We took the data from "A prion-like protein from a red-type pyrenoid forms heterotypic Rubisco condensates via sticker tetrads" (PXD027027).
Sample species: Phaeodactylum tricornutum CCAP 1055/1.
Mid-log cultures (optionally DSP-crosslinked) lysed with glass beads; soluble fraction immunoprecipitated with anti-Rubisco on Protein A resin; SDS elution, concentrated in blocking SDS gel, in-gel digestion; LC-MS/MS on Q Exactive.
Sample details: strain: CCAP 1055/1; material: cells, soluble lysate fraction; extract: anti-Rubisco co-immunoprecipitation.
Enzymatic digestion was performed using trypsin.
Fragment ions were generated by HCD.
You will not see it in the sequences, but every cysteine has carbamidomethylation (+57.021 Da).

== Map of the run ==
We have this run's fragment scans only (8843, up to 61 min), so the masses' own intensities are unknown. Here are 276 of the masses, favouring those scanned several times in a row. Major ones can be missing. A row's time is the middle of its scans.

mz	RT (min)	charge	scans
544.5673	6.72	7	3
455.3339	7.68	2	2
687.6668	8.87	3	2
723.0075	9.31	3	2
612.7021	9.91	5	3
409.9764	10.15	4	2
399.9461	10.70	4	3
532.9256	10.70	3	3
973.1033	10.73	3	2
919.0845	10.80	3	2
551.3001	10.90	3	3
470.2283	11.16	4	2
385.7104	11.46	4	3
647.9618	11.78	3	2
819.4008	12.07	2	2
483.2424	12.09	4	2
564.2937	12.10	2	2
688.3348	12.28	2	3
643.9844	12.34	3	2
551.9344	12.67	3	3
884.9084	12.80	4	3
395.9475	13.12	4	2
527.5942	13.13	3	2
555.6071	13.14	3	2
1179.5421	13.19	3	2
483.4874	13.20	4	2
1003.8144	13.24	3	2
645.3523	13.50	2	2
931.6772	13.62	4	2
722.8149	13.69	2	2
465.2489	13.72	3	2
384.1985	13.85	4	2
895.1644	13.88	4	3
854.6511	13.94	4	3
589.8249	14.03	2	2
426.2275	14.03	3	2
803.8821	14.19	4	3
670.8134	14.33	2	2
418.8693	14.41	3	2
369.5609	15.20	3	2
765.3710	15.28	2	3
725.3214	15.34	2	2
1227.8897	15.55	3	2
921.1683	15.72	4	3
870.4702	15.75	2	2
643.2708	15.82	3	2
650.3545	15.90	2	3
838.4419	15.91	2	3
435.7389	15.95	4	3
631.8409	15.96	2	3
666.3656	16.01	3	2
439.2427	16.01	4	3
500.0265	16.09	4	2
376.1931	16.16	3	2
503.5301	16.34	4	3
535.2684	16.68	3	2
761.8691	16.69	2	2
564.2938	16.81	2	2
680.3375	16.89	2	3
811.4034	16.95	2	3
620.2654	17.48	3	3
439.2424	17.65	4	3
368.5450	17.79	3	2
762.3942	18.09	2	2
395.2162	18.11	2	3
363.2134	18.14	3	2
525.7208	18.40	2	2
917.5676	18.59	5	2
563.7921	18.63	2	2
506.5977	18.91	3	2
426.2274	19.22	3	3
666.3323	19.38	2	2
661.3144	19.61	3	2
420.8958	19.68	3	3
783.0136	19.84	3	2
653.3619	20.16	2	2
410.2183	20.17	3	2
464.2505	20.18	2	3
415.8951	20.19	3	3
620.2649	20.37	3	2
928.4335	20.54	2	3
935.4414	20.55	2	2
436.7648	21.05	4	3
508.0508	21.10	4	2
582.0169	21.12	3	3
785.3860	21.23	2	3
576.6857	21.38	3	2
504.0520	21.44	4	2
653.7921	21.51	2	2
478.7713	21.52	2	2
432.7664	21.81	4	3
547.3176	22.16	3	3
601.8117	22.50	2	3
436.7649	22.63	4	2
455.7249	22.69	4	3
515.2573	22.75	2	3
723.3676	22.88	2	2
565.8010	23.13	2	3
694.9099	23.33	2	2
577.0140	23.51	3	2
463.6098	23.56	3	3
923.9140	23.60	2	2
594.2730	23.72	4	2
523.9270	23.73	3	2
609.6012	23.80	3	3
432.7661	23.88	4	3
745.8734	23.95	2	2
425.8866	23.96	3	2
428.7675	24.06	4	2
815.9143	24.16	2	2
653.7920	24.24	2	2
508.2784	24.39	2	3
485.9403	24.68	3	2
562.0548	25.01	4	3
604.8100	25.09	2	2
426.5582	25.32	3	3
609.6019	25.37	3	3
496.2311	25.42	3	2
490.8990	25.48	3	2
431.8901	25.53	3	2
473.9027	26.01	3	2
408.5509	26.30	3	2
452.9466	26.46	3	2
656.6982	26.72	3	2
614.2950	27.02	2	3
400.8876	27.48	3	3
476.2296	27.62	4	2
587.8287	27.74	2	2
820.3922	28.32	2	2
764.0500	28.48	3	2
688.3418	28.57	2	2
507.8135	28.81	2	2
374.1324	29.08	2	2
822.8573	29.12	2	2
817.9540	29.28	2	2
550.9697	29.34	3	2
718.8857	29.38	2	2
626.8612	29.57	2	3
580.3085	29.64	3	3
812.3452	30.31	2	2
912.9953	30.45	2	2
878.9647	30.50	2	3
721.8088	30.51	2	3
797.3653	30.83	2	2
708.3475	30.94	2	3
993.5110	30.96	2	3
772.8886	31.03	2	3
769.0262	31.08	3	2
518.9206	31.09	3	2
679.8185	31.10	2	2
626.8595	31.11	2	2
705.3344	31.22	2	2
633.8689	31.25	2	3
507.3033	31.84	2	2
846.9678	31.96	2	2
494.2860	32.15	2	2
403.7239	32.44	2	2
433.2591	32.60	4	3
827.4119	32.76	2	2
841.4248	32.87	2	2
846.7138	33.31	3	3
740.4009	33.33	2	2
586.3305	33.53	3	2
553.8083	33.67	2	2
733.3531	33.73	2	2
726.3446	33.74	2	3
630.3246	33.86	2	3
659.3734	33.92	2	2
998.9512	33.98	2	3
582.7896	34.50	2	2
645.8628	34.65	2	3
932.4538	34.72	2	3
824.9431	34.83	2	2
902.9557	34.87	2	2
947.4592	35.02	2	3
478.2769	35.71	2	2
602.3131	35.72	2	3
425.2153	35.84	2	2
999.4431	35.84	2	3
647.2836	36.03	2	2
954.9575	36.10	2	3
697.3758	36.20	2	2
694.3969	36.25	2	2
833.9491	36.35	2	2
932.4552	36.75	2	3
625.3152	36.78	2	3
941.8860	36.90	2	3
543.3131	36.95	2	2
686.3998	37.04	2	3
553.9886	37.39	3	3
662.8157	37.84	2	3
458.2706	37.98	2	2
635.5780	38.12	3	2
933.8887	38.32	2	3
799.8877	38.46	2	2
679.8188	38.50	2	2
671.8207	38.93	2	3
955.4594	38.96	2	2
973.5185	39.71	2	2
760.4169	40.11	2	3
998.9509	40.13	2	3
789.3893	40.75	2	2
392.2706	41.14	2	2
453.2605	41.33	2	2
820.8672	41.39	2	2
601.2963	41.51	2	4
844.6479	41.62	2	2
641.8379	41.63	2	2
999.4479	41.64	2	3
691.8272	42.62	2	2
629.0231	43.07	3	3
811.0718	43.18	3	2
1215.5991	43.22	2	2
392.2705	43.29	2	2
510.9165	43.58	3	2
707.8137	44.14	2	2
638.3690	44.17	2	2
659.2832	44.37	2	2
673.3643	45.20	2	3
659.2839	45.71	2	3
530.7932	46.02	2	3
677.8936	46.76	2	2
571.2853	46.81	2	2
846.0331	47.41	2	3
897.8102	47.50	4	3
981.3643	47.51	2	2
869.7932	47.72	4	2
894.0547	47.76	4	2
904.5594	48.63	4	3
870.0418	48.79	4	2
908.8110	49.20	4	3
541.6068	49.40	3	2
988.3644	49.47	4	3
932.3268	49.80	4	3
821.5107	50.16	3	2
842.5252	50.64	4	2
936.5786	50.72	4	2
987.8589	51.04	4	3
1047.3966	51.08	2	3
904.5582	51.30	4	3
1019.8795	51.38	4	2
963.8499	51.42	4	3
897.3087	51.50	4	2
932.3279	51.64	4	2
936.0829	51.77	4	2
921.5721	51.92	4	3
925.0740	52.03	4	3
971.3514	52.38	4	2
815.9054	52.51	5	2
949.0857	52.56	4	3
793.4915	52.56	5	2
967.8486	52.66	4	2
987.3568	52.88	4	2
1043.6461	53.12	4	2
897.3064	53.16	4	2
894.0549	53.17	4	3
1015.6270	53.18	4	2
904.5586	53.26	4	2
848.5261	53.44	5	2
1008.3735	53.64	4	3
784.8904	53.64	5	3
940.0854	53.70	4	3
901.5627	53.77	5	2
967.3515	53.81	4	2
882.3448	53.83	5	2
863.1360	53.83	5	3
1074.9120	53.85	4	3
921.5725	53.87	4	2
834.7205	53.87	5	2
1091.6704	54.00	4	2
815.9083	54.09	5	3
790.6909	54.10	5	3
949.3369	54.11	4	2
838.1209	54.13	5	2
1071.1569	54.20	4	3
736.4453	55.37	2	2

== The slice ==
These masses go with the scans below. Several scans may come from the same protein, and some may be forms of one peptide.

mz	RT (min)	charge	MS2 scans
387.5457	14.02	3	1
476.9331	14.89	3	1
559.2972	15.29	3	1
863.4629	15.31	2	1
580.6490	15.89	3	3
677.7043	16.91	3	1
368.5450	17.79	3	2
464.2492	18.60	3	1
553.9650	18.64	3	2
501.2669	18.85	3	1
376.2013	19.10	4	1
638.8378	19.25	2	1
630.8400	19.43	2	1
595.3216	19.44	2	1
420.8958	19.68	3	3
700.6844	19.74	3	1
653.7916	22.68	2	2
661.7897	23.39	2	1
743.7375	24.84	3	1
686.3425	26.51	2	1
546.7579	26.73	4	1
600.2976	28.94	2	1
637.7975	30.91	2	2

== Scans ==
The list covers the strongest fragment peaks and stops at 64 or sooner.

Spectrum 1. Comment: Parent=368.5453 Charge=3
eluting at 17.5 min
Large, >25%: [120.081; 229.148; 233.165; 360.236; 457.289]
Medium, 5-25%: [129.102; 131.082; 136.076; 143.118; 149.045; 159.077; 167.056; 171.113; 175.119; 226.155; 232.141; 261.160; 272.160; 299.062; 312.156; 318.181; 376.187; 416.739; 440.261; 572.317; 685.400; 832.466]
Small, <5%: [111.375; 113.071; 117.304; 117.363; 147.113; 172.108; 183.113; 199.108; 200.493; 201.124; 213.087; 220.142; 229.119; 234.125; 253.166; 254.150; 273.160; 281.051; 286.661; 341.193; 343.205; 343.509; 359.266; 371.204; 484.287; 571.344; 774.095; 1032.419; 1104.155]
Ranked matches:
  TGLFLDPKGR (confidence 99%)
Source protein: Oxygen-evolving enhancer protein 1 (PsbO, B7FZ96)
Peak annotations:
- y4, 457.289
- y4++, 229.148
- immonium F, 120.081
- y3, 360.236
- internal LF-CO, 233.165
- y2, 232.141
- y5, 572.317
- internal GL-CO, 143.118
- y6, 685.400
- internal LF, 261.160
- b2, 159.077
- b3, 272.160
- y1, 175.119
- a2, 131.082
- internal GLF, 318.181
- y7, 832.466
- internal FLD, 376.187
- y7++, 416.739
- y4-NH3, 440.261
- internal GL, 171.113
- internal PK, 226.155
- y6++, 343.205
- y3-NH3++, 172.108
- b3-H2O, 254.150
- internal LD-CO, 201.124
- internal DP, 213.087
- y5++, 286.661
- internal LD, 229.119

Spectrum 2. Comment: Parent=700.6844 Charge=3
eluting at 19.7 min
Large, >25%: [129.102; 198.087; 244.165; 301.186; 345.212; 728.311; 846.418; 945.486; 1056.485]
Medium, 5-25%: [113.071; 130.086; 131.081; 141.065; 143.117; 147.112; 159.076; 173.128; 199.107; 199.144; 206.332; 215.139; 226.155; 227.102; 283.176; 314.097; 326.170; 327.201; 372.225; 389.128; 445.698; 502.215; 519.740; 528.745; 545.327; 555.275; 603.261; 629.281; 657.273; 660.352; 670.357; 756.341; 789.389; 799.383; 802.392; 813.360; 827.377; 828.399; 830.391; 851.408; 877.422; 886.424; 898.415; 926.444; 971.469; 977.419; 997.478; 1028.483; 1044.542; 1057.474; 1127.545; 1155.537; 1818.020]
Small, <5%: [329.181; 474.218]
Ranked matches:
  GTGLANRCPEVVGEDSITPK (confidence 99%)
Source protein: Oxygen-evolving enhancer protein 1 (PsbO, B7FZ96)
Peak annotations:
- y2, 244.165
- y8, 846.418
- b10, 1056.485
- y9, 945.486
- b3-H2O, 198.087
- y3, 345.212
- y1-H2O, 129.102
- a4, 301.186
- a2, 131.081
- b8, 830.391
- b2, 159.076
- y5, 545.327
- b2-H2O, 141.065
- internal PE, 227.102
- y1, 147.112
- y6, 660.352
- y2-H2O, 226.155
- y7, 789.389
- y16++, 886.424
- b7, 670.357
- a8, 802.392
- a10, 1028.483
- b10-H2O++, 519.740
- b10++, 528.745
- internal GEDS, 389.128
- internal VV, 199.144
- internal PEV, 326.170
- b8-NH3, 813.360
- internal ANRC, 502.215
- internal TP, 199.107
- y16-H2O++, 877.422
- y3-H2O, 327.201
- y1-NH3, 130.086
- internal IT, 215.139
- y8-H2O, 828.399
- b4, 329.181

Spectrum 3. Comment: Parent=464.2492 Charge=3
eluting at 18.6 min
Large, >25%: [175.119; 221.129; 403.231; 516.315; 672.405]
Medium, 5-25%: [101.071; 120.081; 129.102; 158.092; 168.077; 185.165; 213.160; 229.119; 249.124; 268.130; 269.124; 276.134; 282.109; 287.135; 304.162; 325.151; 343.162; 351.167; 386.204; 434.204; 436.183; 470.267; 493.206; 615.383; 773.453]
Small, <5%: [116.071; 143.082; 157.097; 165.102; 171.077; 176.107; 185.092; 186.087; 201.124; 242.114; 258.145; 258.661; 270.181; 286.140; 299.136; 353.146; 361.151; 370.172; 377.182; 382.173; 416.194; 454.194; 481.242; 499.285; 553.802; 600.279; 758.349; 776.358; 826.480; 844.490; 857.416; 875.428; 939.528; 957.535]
Ranked matches:
  TFQGP(+15.99)ATGVIVER (confidence 90%)
Source protein: Ribulose bisphosphate carboxylase large chain (rbcL, Q9TK52)
Peak annotations:
- y4, 516.315
- y3, 403.231
- a2, 221.129
- y1, 175.119
- y6, 672.405
- y2, 304.162
- immonium F, 120.081
- y5, 615.383
- internal VI-CO, 185.165
- y2-NH3, 287.135
- internal GV-CO, 129.102
- immonium Q, 101.071
- y7, 773.453
- internal P(+15.99)AT-H2O, 268.130
- b4, 434.204
- b2, 249.124
- internal VI, 213.160
- y3-NH3, 386.204
- y9-H2O++, 470.267
- internal GP(+15.99)AT, 343.162
- internal VE, 229.119
- internal FQ, 276.134
- y1-NH3, 158.092
- internal GP(+15.99), 171.077
- internal GV, 157.097
- b8-H2O, 758.349
- internal GP(+15.99)A, 242.114
- internal TGV, 258.145
- internal QG, 186.087
- y4++, 258.661
- y8, 844.490
- y8-H2O, 826.480
- internal VE-CO, 201.124
- internal GP(+15.99)-CO, 143.082
- internal P(+15.99)A, 185.092
- y9-H2O, 939.528
- b6-H2O, 600.279
- internal QGP(+15.99), 299.136
- b9, 875.428
- y9, 957.535
- b8, 776.358
- b3, 377.182
- b4-H2O, 416.194
- y4-NH3, 499.285
- internal QGP(+15.99)A, 370.172
- internal GVI, 270.181
- internal P(+15.99)AT, 286.140
- b9-H2O, 857.416

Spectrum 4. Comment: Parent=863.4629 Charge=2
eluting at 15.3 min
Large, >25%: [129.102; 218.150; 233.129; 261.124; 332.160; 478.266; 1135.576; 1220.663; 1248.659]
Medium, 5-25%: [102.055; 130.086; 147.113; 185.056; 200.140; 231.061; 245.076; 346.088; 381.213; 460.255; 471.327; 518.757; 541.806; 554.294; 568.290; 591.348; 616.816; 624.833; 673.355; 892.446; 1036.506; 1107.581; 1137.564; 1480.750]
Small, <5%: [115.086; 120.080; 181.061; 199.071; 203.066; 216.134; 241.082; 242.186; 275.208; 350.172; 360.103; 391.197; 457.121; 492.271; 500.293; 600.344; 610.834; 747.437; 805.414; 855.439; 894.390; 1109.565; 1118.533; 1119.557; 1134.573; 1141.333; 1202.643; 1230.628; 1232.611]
Ranked matches:
  IKSDRYESGVIPYAK (confidence 98%)
Source protein: Ribulose bisphosphate carboxylase large chain (rbcL, Q9TK52)
Peak annotations:
- y4, 478.266
- a11, 1220.663
- y2, 218.150
- b11, 1248.659
- y1-H2O, 129.102
- internal PY-CO, 233.129
- b10, 1135.576
- internal PY, 261.124
- internal PYA, 332.160
- a10, 1107.581
- y3, 381.213
- b10++, 568.290
- y1, 147.113
- y2-H2O, 200.140
- b11++, 624.833
- immonium E, 102.055
- b9, 1036.506
- y1-NH3, 130.086
- internal SD-H2O, 185.056
- b9++, 518.757
- b12++, 673.355
- b7, 892.446
- y4-H2O, 460.255
- y5, 591.348
- internal SD, 203.066
- b5, 600.344
- internal KS, 216.134
- y7, 747.437
- b2, 242.186

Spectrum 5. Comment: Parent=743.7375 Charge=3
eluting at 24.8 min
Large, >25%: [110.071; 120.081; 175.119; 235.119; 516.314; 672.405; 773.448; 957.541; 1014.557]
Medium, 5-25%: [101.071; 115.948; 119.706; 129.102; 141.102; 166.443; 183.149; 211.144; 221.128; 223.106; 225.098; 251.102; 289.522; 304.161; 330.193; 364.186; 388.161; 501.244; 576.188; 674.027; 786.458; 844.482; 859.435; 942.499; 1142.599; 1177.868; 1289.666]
Relative to scan 3, this peptide measures about 838.46 Da heavier. The peaks in common include scan 3's y1, y2, y4, y6, y7, y8 and y9.
Ranked matches:
  IPHSYLKTFQGP(+15.99)ATGVIVER (confidence 90%)
Source protein: Ribulose bisphosphate carboxylase large chain (rbcL, Q9TK52)
Peak annotations:
- y10, 1014.557
- immonium H, 110.071
- immonium F, 120.081
- y7, 773.448
- y1, 175.119
- y9, 957.541
- internal PH, 235.119
- y6, 672.405
- y4, 516.314
- internal HS, 225.098
- y11, 1142.599
- a2, 183.149
- y12, 1289.666
- b2, 211.144
- y8, 844.482
- internal HSYL, 501.244
- b3-H2O, 330.193
- immonium Q, 101.071
- internal SY, 251.102
- internal SY-CO, 223.106
- internal SYL, 364.186
- internal HSY, 388.161
- y2, 304.161

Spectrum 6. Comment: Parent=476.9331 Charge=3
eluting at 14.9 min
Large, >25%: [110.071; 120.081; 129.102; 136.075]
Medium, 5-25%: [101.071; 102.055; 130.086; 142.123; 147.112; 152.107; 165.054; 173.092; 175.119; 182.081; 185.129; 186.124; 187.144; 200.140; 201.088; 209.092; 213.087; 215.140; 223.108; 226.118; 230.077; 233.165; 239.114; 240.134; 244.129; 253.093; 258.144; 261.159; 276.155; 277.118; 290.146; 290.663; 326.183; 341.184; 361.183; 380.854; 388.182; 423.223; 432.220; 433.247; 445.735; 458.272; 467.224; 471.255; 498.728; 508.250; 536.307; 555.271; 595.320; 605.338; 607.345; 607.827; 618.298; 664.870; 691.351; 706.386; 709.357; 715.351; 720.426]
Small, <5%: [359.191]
Ranked matches:
  LTHDKNIALFEK (confidence 99%)
Source protein: GLNA, glutamine synthase (GLNA, B7G6Q6)
Peak annotations:
- y1-H2O, 129.102
- immonium F, 120.081
- immonium H, 110.071
- y1, 147.112
- y2-H2O, 258.144
- y5, 607.345
- y4, 536.307
- y3, 423.223
- y1-NH3, 130.086
- y2, 276.155
- a2, 187.144
- y6, 720.426
- precursor-NH3+++, 471.255
- b2, 215.140
- y10++, 607.827
- b6, 709.357
- b6-H2O, 691.351
- immonium E, 102.055
- b5, 595.320
- b4, 467.224

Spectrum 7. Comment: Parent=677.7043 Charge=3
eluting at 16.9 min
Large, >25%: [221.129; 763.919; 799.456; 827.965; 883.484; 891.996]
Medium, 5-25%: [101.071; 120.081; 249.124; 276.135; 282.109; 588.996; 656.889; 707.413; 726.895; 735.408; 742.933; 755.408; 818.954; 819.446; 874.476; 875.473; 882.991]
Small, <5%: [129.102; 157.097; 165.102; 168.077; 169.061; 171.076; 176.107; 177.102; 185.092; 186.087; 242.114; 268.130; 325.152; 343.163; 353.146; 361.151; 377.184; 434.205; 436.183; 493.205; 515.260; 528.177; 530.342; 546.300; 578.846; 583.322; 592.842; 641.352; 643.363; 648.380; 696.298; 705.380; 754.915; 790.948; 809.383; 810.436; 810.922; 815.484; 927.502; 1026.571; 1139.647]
Relative to scan 3, the neutral mass is about 640.37 Da heavier. Recurring here: that scan's b2, b3 and b4. Moved by the same mass, divided by the ion's charge: that scan's y1 to 815.484 (y6 here), y4++ to 578.846 (y9++ here).
Ranked matches:
  TFQGP(+15.99)ATGVIVERERLNK (confidence 90%)
Source protein: Ribulose bisphosphate carboxylase large chain (rbcL, Q9TK52)
Peak annotations:
- a2, 221.129
- y15++, 827.965
- y16++, 891.996
- y14++, 799.456
- y16-NH3++, 883.484
- immonium Q, 101.071
- immonium F, 120.081
- y15-NH3++, 819.446
- b2, 249.124
- y12++, 707.413
- y11++, 656.889
- y16-H2O++, 882.991
- y15-H2O++, 818.954
- y13++, 742.933
- internal FQ, 276.135
- y14-NH3++, 790.948
- y4, 530.342
- internal QG, 186.087
- y1-H2O, 129.102
- y9-NH3, 1139.647
- y8-NH3, 1026.571
- internal GP(+15.99)AT, 343.163
- y9++, 578.846
- internal P(+15.99)A, 185.092
- y7-NH3, 927.502
- y6, 815.484
- b3, 377.184
- y11-NH3++, 648.380
- b4, 434.205
- internal GP(+15.99), 171.076
- internal GV, 157.097
- internal GP(+15.99)A, 242.114

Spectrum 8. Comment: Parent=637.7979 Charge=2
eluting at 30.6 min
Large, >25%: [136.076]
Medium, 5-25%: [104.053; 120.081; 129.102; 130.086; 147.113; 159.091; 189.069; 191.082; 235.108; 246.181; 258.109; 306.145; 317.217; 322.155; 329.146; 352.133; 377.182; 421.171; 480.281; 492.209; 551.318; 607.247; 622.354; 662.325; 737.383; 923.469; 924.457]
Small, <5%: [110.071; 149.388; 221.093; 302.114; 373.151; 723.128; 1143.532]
Ranked matches:
  MGYWDAAYAVK (confidence 99%)
Source protein: Ribulose bisphosphate carboxylase large chain (rbcL, Q9TK52)
Peak annotations:
- immonium Y, 136.076
- immonium W, 159.091
- y7, 737.383
- b2, 189.069
- internal AAY, 306.145
- y1, 147.113
- b3, 352.133
- immonium M, 104.053
- y2, 246.181
- y4, 480.281
- y6, 622.354
- y8, 923.469
- y1-H2O, 129.102
- y3, 317.217
- internal AAYA, 377.182
- y5, 551.318
- internal DAAY, 421.171
- internal AY, 235.108
- internal DAA, 258.109
- y1-NH3, 130.086
- internal WD, 302.114
- internal WDA, 373.151
- internal GY, 221.093

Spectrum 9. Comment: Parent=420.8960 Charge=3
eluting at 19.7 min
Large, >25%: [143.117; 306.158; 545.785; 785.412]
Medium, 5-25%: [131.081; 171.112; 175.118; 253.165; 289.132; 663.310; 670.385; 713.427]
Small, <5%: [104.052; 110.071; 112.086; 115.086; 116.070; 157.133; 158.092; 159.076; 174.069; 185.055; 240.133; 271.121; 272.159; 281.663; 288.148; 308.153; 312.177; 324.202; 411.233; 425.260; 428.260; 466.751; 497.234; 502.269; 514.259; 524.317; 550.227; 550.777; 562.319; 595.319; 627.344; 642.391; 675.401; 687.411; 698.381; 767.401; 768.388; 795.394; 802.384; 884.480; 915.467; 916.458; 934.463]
Ranked matches:
  AVSALRLEDMR (confidence 99%)
Source protein: Ribulose bisphosphate carboxylase large chain (rbcL, Q9TK52)
Peak annotations:
- y2, 306.158
- a2, 143.117
- y9++, 545.785
- y1, 175.118
- b2, 171.112
- y5, 663.310
- y2-NH3, 289.132
- internal SA-CO, 131.081
- y1-NH3, 158.092
- internal SALR, 428.260
- y6-NH3, 802.384
- internal SA, 159.076
- y7-NH3, 915.467
- y8++, 502.269
- y4, 550.227
- immonium M, 104.052
- immonium R-NH3, 112.086
- y7++, 466.751
- internal SAL, 272.159
- y10++, 595.319
- internal RLED, 514.259
- b3-H2O, 240.133
- y2-H2O, 288.148

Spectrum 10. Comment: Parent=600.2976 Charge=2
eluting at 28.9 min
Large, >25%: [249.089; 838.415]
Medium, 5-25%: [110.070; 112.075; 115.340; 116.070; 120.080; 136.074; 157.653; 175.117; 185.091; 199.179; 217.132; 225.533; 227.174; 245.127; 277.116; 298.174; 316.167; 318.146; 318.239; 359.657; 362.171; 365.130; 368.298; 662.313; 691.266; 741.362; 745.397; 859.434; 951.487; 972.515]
Ranked matches:
  M(+15.99)TLPFFSNAR (confidence 90%)
Source protein: AAA+ ATPase domain-containing protein (PHATRDRAFT_42728, B7FPB9)
Peak annotations:
- y7, 838.415
- b2, 249.089
- y1, 175.117
- y8, 951.487
- b3, 362.171
- immonium F, 120.080
- b2-CH4SO, 185.091
- b3-CH4SO, 298.174
- y6, 741.362
- internal PF, 245.127
- internal PF-CO, 217.132

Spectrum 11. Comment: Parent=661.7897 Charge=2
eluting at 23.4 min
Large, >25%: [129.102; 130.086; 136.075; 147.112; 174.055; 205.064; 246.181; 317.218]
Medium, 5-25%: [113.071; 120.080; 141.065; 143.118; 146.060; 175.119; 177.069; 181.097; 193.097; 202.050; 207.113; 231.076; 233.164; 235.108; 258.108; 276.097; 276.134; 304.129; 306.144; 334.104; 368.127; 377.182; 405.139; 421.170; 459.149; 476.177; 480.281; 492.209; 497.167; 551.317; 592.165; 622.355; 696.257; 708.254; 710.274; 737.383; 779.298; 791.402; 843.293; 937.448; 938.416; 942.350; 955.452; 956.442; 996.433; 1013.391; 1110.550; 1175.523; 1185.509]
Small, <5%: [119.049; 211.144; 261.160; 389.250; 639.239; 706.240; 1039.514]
Against scan 8, the neutral mass is about 47.98 Da heavier. Shared peaks include scan 8's y1, y2, y3, y4, y5, y6 and y7.
Ranked matches:
  M(+15.99)GYW(+31.99)DAAYAVK (confidence 90%)
Source protein: Ribulose bisphosphate carboxylase large chain (rbcL, Q9TK52)
Peak annotations:
- immonium Y, 136.075
- y1, 147.112
- y2, 246.181
- b2, 205.064
- y3, 317.218
- y1-H2O, 129.102
- y1-NH3, 130.086
- y4, 480.281
- y7, 737.383
- b3, 368.127
- y6, 622.355
- b3-CH4SO, 304.129
- a2, 177.069
- y8, 955.452
- b7-CH4SO, 779.298
- y5, 551.317
- internal AAY, 306.144
- internal AAYA, 377.182
- internal W(+31.99)DAA, 476.177
- internal AY, 235.108
- internal DAA, 258.108
- internal W(+31.99)DA, 405.139
- internal DAAY, 421.170
- b2-CH4SO, 141.065
- b7, 843.293
- internal W(+31.99)D, 334.104
- internal YW(+31.99)D, 497.167
- y8-NH3, 938.416
- internal AY-CO, 207.113
- y8-H2O, 937.448

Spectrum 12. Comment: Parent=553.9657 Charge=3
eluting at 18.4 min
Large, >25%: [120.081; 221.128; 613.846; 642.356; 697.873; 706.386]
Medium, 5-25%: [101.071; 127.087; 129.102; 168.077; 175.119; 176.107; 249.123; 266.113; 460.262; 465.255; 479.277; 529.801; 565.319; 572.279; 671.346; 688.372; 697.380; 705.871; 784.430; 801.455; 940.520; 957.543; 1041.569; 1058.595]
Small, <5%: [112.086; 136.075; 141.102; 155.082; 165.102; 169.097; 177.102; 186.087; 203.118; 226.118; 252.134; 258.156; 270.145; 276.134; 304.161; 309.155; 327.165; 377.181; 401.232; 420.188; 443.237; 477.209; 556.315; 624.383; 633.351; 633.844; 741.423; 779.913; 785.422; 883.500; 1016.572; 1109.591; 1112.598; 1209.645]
Against scan 3, the neutral mass is about 269.15 Da heavier. Recurring here: scan 3's b2, b3, y1 and y2.
Ranked matches:
  TFQGPATGVIVERER (confidence 99%)
Source protein: Ribulose bisphosphate carboxylase large chain (rbcL, Q9TK52)
Peak annotations:
- a2, 221.128
- y12++, 642.356
- y13-NH3++, 697.873
- y11++, 613.846
- y13++, 706.386
- immonium F, 120.081
- immonium Q, 101.071
- y1, 175.119
- y9++, 529.801
- y8++, 479.277
- y6-NH3, 784.430
- y13-H2O++, 697.380
- b2, 249.123
- y8-NH3, 940.520
- y9-NH3, 1041.569
- y6, 801.455
- y5-NH3, 671.346
- y9, 1058.595
- y10++, 565.319
- y3, 460.262
- y8, 957.543
- y4-NH3, 572.279
- internal GP-CO, 127.087
- y5, 688.372
- internal GP, 155.082
- internal PA-CO, 141.102
- y14++, 779.913
- y2, 304.161
- y12-H2O++, 633.351
- internal GPA, 226.118
- internal QG, 186.087
- b3, 377.181
- internal FQ, 276.134
- y3-NH3, 443.237
- internal PA, 169.097
- y6++, 401.232
- internal GPAT, 327.165
- y7-NH3, 883.500
- y10-H2O++, 556.315
- y10-NH3, 1112.598
- internal PAT-H2O, 252.134
- immonium R-NH3, 112.086
- y12-NH3++, 633.844
- internal PAT, 270.145

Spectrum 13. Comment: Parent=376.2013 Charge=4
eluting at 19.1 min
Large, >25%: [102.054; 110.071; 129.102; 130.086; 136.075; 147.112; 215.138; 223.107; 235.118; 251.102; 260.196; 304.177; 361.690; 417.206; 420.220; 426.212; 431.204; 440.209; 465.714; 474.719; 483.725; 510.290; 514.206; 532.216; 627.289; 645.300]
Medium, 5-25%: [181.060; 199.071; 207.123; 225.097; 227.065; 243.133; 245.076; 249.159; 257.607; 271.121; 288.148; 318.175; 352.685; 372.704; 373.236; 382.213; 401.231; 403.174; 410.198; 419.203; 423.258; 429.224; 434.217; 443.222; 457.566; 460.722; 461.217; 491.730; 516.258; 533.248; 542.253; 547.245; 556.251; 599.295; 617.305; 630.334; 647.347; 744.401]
Ranked matches:
  LEDMRIPHSYLK (confidence 99%)
Source protein: Ribulose bisphosphate carboxylase large chain (rbcL, Q9TK52)
Peak annotations:
- y1-NH3, 130.086
- y1-H2O, 129.102
- y1, 147.112
- immonium H, 110.071
- y4, 510.290
- y2, 260.196
- b5, 645.300
- internal EDMR, 532.216
- immonium Y, 136.075
- a2, 215.138
- b5-H2O, 627.289
- immonium E, 102.054
- internal MRI, 401.231
- internal DMR, 403.174
- a5, 617.305
- y3, 423.258
- internal DMRI, 516.258
- y5, 647.347
- b2, 243.133
- y9+++, 382.213
- y10++, 630.334
- y6, 744.401
- y6++, 372.704

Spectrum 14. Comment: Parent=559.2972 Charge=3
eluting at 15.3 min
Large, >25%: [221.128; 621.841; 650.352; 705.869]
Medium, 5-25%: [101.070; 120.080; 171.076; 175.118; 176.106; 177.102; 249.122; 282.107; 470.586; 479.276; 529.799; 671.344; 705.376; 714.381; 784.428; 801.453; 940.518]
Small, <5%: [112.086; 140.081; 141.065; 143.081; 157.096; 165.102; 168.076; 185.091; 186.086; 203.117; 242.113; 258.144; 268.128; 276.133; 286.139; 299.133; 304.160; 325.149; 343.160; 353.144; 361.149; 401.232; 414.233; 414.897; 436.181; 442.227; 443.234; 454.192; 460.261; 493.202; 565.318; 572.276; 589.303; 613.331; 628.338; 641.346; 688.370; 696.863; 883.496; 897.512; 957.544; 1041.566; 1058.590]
Ranked matches: not identified

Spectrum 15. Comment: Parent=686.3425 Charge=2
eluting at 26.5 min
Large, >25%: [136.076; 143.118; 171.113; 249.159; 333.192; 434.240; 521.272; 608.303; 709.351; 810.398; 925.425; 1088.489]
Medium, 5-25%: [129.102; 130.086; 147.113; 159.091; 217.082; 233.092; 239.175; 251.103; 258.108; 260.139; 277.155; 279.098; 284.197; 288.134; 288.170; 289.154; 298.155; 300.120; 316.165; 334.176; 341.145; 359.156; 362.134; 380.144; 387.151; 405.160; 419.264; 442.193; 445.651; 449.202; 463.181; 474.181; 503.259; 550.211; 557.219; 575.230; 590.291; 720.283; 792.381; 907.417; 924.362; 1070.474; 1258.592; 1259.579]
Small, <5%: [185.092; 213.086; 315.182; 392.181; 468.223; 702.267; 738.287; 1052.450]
Ranked matches:
  LGIYDTTSSTWK (confidence 99%)
Source protein: Phytase-like domain-containing protein (PHATRDRAFT_47612, B7G4A0)
Peak annotations:
- y9, 1088.489
- y8, 925.425
- immonium Y, 136.076
- y7, 810.398
- y2, 333.192
- b2, 171.113
- a2, 143.118
- y3, 434.240
- y5, 608.303
- y6, 709.351
- internal IY-CO, 249.159
- y4, 521.272
- b3, 284.197
- immonium W, 159.091
- y1, 147.113
- internal YD, 279.098
- y11, 1258.592
- y9-H2O, 1070.474
- y8-H2O, 907.417
- y1-H2O, 129.102
- internal TW-CO, 260.139
- y1-NH3, 130.086
- internal YDT, 380.144
- internal YD-CO, 251.103
- y7-H2O, 792.381
- internal DT, 217.082
- internal GIY, 334.176
- internal GIYD, 449.202
- internal DTTS, 405.160
- internal IY, 277.155
- internal TW, 288.134
- y2-NH3, 316.165
- y5-H2O, 590.291
- y4-H2O, 503.259
- internal YDT-H2O, 362.134
- y2-H2O, 315.182
- internal IYD, 392.181

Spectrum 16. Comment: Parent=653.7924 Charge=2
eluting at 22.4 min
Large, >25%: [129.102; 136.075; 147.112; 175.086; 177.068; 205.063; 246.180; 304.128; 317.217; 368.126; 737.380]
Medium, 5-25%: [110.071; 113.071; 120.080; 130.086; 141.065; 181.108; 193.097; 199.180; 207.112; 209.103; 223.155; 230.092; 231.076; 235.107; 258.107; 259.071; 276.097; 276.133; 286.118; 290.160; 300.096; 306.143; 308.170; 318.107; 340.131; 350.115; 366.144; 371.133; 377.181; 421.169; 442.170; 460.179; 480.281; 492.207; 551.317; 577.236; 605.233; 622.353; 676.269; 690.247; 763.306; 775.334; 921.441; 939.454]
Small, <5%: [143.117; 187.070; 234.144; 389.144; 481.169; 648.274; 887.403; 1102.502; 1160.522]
Compared with scan 11, this peptide measures about 15.99 Da lighter. Shared peaks include that scan's b3, y1, y2, y3, y4, y5, y6 and y7. Shifted by that mass: that scan's y8 to 939.454.
Ranked matches:
  M(+15.99)GYW(+15.99)DAAYAVK (confidence 90%)
Source protein: Ribulose bisphosphate carboxylase large chain (rbcL, Q9TK52)
Peak annotations:
- immonium Y, 136.075
- b2, 205.063
- b3, 368.126
- y1, 147.112
- b3-CH4SO, 304.128
- y7, 737.380
- a2, 177.068
- y3, 317.217
- y2, 246.180
- y1-H2O, 129.102
- y1-NH3, 130.086
- y6, 622.353
- y8-H2O, 921.441
- y4, 480.281
- internal AAY, 306.143
- y8, 939.454
- y5, 551.317
- internal DAAY, 421.169
- internal DAA, 258.107
- internal AY, 235.107
- internal AAYA, 377.181
- b2-CH4SO, 141.065
- internal W(+15.99)D, 318.107
- b7-CH4SO, 763.306
- internal AY-CO, 207.112
- internal YW(+15.99), 366.144
- b3-H2O, 350.115
- a3, 340.131
- internal W(+15.99)DAA, 460.179
- internal W(+15.99)DA, 389.144
- internal DA, 187.070
- internal YW(+15.99)D, 481.169

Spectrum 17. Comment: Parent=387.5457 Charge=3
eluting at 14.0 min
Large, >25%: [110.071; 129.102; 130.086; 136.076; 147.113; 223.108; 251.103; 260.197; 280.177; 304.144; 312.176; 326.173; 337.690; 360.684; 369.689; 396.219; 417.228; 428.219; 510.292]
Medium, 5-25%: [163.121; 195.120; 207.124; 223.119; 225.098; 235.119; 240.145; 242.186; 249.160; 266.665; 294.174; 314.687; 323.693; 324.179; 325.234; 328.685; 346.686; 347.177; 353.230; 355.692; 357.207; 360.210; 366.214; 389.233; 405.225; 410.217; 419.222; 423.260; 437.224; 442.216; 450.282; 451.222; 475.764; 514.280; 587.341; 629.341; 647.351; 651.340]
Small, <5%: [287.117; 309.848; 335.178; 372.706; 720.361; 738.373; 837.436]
Against scan 13, this peptide measures about 341.16 Da lighter. The peaks in common include that scan's y1, y2, y3, y4, y5 and y6++. Moved by the same mass: that scan's b5 to 304.144 (b2 here).
Ranked matches:
  M(+15.99)RIPHSYLK (confidence 99%)
Source protein: Ribulose bisphosphate carboxylase large chain (rbcL, Q9TK52)
Peak annotations:
- y1-H2O, 129.102
- b6++, 369.689
- b5++, 326.173
- b6-H2O++, 360.684
- b3, 417.228
- y1-NH3, 130.086
- immonium H, 110.071
- y1, 147.113
- immonium Y, 136.076
- internal SY-CO, 223.108
- y4, 510.292
- y2, 260.197
- internal SY, 251.103
- b2, 304.144
- a3, 389.233
- b3-CH4SO, 353.230
- b2-CH4SO, 240.145
- internal PH-CO, 207.124
- b7-H2O++, 442.216
- y3, 423.260
- b4-CH4SO, 450.282
- internal PH, 235.119
- y5, 647.351
- b7++, 451.222
- precursor-CH4SO+++, 366.214
- b4, 514.280
- y5++, 324.179
- b5, 651.340
- internal HS, 225.098
- b5-CH4SO, 587.341
- y2-H2O, 242.186
- y5-H2O, 629.341
- y6++, 372.706
- b6-H2O, 720.361
- b2-NH3, 287.117
- b6, 738.373
- b7-CH4SO, 837.436

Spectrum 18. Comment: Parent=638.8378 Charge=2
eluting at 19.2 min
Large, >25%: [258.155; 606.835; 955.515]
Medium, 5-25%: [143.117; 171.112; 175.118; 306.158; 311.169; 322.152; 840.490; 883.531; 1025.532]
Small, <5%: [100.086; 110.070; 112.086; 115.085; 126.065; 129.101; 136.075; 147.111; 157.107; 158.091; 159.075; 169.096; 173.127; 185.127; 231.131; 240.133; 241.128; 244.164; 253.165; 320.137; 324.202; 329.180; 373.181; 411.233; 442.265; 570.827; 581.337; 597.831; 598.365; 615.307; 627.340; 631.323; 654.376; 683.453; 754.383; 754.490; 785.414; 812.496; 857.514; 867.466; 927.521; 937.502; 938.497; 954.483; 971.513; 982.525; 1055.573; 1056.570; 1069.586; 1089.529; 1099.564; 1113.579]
Compared with scan 9, the neutral mass is about 15.99 Da heavier. The peaks in common include scan 9's b2 and y1. Moved by the same mass: that scan's y2 to 322.152.
Ranked matches:
  AVSALRLEDM(+15.99)R (confidence 99%)
Source protein: Ribulose bisphosphate carboxylase large chain (rbcL, Q9TK52)
Peak annotations:
- y2-CH4SO, 258.155
- b9, 955.515
- precursor-CH4SO++, 606.835
- y2, 322.152
- a2, 143.117
- y1, 175.118
- b8, 840.490
- b2, 171.112
- b4-H2O, 311.169
- a9, 927.521
- b3-H2O, 240.133
- b6, 598.365
- b9-NH3, 938.497
- y1-NH3, 158.091
- y5-CH4SO, 615.307
- y3-CH4SO, 373.181
- a8, 812.496
- y9-NH3, 1089.529
- y1-H2O, 157.107
- b4, 329.180
- b9-H2O, 937.502
- b5, 442.265
- immonium R-NH3, 112.086
- b6-NH3, 581.337

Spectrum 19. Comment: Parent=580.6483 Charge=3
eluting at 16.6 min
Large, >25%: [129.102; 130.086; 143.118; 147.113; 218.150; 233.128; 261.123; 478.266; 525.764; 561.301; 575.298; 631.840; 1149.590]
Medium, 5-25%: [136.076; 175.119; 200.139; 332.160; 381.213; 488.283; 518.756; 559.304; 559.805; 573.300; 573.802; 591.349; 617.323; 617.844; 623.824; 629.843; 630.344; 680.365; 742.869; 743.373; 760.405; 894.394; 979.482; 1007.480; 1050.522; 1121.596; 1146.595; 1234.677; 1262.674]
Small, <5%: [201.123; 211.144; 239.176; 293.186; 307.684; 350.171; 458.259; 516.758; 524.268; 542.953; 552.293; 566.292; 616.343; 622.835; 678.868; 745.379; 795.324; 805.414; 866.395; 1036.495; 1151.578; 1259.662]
Compared with scan 4, this peptide measures about 14.01 Da heavier. The peaks in common include scan 4's y1, y2, y3, y4 and y5. Moved by the same mass, divided by the ion's charge: that scan's b9 to 1050.522, b9++ to 525.764, b10 to 1149.590, b10++ to 575.298, b11 to 1262.674.
Ranked matches:
  IK(+14.02)SDRYESGVIPYAK (confidence 85%)
  anything else (confidence 15%)
Source protein: Ribulose bisphosphate carboxylase large chain (rbcL, Q9TK52)
Peak annotations:
- b10++, 575.298
- y1-H2O, 129.102
- b11++, 631.840
- y2, 218.150
- y1, 147.113
- internal PY-CO, 233.128
- y4, 478.266
- y1-NH3, 130.086
- b10, 1149.590
- internal PY, 261.123
- b9++, 525.764
- internal PYA, 332.160
- b11, 1262.674
- a10, 1121.596
- a11, 1234.677
- y3, 381.213
- immonium Y, 136.076
- y13++ iso1, 743.373
- y13++, 742.869
- b9, 1050.522
- y2-H2O, 200.139
- b12++, 680.365
- b6-NH3, 760.405
- y5, 591.349
- y14+++, 542.953
- y2-NH3, 201.123
- b11-H2O++, 622.835
- internal IP, 211.144
- b2-NH3, 239.176
- b5++, 307.684
- y14-NH3++, 805.414
- b4, 458.259
- b10-H2O++, 566.292
- b9-H2O++, 516.758

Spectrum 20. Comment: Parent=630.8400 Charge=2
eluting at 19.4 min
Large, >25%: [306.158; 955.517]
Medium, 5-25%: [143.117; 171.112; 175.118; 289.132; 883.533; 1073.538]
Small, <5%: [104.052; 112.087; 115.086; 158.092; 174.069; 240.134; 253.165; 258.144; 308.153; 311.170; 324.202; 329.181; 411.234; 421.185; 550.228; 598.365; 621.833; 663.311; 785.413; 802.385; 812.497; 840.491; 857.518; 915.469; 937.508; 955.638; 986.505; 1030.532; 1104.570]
Same neutral mass as scan 9, at another charge and at about the same time. The peaks in common include that scan's b2, y1, y2, y4 and y5.
Ranked matches:
  AVSALRLEDMR (confidence 99%)
Source protein: Ribulose bisphosphate carboxylase large chain (rbcL, Q9TK52)
Peak annotations:
- y2, 306.158
- b9, 955.517
- a2, 143.117
- y1, 175.118
- y2-NH3, 289.132
- b2, 171.112
- y9-NH3, 1073.538
- b8, 840.491
- b4-H2O, 311.170
- y5, 663.311
- b3, 258.144
- y1-NH3, 158.092
- b6, 598.365
- b3-H2O, 240.134
- y3, 421.185
- y7-NH3, 915.469
- y6-NH3, 802.385
- a8, 812.497
- b4, 329.181
- y8-NH3, 986.505
- immonium R-NH3, 112.087
- immonium M, 104.052
- b9-H2O, 937.508
- y4, 550.228
- precursor-H2O++, 621.833

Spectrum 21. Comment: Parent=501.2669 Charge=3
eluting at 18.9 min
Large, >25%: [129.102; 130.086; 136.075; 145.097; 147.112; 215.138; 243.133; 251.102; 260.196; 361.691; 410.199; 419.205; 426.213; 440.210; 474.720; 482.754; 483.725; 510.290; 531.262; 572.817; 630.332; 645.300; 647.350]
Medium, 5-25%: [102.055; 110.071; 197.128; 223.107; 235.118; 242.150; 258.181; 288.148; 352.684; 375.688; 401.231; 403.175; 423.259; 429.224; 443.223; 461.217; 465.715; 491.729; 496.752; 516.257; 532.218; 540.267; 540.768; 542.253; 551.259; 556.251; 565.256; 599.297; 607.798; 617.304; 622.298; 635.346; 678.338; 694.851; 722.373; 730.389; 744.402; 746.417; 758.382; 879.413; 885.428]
The same neutral mass as scan 13, in a different charge state and at about the same time. Shared peaks include scan 13's b5, y1, y2, y3, y4, y5, y6 and y10++.
Ranked matches:
  LEDMRIPHSYLK (confidence 99%)
Source protein: Ribulose bisphosphate carboxylase large chain (rbcL, Q9TK52)
Peak annotations:
- a2, 215.138
- y1-H2O, 129.102
- y1, 147.112
- y9++, 572.817
- y1-NH3, 130.086
- b5, 645.300
- y2, 260.196
- y4, 510.290
- immonium Y, 136.075
- b9-H2O++, 531.262
- y10++, 630.332
- b2, 243.133
- internal SY, 251.102
- y5, 647.350
- internal PH, 235.118
- y11++, 694.851
- b9++ iso1, 540.768
- y6, 744.402
- b9++, 540.267
- immonium E, 102.055
- b6, 758.382
- internal EDMR, 532.218
- internal SY-CO, 223.107
- internal DMR, 403.175
- y3, 423.259
- b8++, 496.752
- immonium H, 110.071
- a6, 730.389
- internal MRI, 401.231
- internal DMRI, 516.257
- internal MR, 288.148
- a5, 617.304
- b11++, 678.338

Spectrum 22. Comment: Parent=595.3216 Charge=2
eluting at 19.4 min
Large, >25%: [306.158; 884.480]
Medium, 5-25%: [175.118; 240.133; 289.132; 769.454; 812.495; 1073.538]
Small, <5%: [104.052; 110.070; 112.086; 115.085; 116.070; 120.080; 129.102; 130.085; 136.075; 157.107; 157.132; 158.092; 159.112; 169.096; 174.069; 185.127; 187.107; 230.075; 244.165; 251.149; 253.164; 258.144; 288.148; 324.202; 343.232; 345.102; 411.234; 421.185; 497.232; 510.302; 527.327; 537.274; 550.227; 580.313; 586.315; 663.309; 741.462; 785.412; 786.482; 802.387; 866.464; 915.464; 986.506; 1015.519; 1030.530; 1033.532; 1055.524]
Relative to scan 20, this peptide measures about 71.04 Da lighter. Recurring here: that scan's y1, y2, y3, y4 and y5. Shifted by that mass: that scan's b3 to 187.107 (b2 here), b4 to 258.144 (b3 here), b6 to 527.327 (b5 here), b8 to 769.454 (b7 here), b9 to 884.480 (b8 here).
Ranked matches:
  VSALRLEDMR (confidence 99%)
Source protein: Ribulose bisphosphate carboxylase large chain (rbcL, Q9TK52)
Peak annotations:
- y2, 306.158
- b8, 884.480
- y1, 175.118
- y9-NH3, 1073.538
- y2-NH3, 289.132
- b7, 769.454
- b3-H2O, 240.133
- b5, 527.327
- y5, 663.309
- y8-NH3, 986.506
- y6-NH3, 802.387
- b8-H2O, 866.464
- y1-NH3, 158.092
- y7-NH3, 915.464
- b2, 187.107
- y3, 421.185
- b3, 258.144
- a2, 159.112
- precursor-H2O++, 586.315
- y4, 550.227
- b2-H2O, 169.096
- a7, 741.462
- b5-NH3, 510.302
- b9, 1015.519
- immonium R-NH3, 112.086
- immonium M, 104.052
- y1-H2O, 157.107
- internal AL, 185.127
- internal AL-CO, 157.132
- y9-NH3++, 537.274
- y2-H2O, 288.148

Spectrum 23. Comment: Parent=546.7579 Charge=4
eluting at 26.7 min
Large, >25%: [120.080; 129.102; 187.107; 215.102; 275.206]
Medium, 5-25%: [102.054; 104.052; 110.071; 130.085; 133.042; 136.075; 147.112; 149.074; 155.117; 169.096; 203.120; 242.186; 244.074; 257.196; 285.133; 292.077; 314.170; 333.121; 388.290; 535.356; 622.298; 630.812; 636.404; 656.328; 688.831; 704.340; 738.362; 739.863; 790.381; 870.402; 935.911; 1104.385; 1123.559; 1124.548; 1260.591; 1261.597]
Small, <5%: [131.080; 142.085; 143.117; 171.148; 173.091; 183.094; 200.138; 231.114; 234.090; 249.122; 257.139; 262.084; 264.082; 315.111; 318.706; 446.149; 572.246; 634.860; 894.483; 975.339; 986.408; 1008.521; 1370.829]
Ranked matches:
  VDVMCTAFHDNEETFLKK (confidence 99%)
Peak annotations:
- a2, 187.107
- y1-H2O, 129.102
- b2, 215.102
- immonium F, 120.080
- y2, 275.206
- immonium M, 104.052
- internal VM-CO, 203.120
- immonium H, 110.071
- y1, 147.112
- y14++, 870.402
- internal LK, 242.186
- y10++, 630.812
- immonium C(cam), 133.042
- y3, 388.290
- y9, 1123.559
- b3, 314.170
- y5, 636.404
- y12++, 739.863
- y4, 535.356
- internal CTA, 333.121
- y1-NH3, 130.085
- y13++, 790.381
- y11++, 704.340
- internal MC, 292.077
- y2-H2O, 257.196
- y10-NH3++, 622.298
- internal FH, 285.133
- immonium E, 102.054
- internal CT-H2O, 244.074
- internal CT, 262.084
- internal TF, 249.122
- internal VM, 231.114
- internal FH-CO, 257.139
- y7, 894.483
- internal TA, 173.091
- internal CTA-H2O, 315.111
- internal MC-CO, 264.082
- internal CT-CO, 234.090
- y5++, 318.706

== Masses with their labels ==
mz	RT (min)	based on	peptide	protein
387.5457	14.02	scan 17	M(+15.99)RIPHSYLK	rbcL
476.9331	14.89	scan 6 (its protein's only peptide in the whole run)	LTHDKNIALFEK	GLNA (rests on one peptide)
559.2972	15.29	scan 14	not assigned	-
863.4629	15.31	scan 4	IKSDRYESGVIPYAK	rbcL
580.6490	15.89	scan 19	IK(+14.02)SDRYESGVIPYAK	rbcL
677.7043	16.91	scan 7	TFQGP(+15.99)ATGVIVERERLNK	rbcL
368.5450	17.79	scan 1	TGLFLDPKGR	PsbO
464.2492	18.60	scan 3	TFQGP(+15.99)ATGVIVER	rbcL
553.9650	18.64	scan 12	TFQGPATGVIVERER	rbcL
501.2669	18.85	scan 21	LEDMRIPHSYLK	rbcL
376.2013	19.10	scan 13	LEDMRIPHSYLK	rbcL
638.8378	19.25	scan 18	AVSALRLEDM(+15.99)R	rbcL
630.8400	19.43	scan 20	AVSALRLEDMR	rbcL
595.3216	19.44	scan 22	VSALRLEDMR	rbcL
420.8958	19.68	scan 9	AVSALRLEDMR	rbcL
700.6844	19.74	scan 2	GTGLANRCPEVVGEDSITPK	PsbO
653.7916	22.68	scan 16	M(+15.99)GYW(+15.99)DAAYAVK	rbcL
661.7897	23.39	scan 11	M(+15.99)GYW(+31.99)DAAYAVK	rbcL
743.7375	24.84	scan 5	IPHSYLKTFQGP(+15.99)ATGVIVER	rbcL
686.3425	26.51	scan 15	LGIYDTTSSTWK	Phytase-like domain-containing protein (B7G4A0)
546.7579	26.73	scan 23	VDVMCTAFHDNEETFLKK	-
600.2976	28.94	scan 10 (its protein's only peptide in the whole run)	M(+15.99)TLPFFSNAR	AAA+ ATPase domain-containing protein (B7FPB9) (rests on one peptide)
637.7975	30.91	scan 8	MGYWDAAYAVK	rbcL

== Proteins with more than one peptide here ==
- Scans 1 and 2: 2 peptides of Oxygen-evolving enhancer protein 1 (PsbO, B7FZ96). These scans cover residues 77-96 and 212-221 of its 308 residues.
- Scans 3, 4, 5, 7, 8, 9, 11, 12, 13, 16, 17, 18, 19, 20, 21 and 22: 10 peptides of Ribulose bisphosphate carboxylase large chain (rbcL, Q9TK52). These scans cover residues 11-36 and 133-168 of its 490 residues.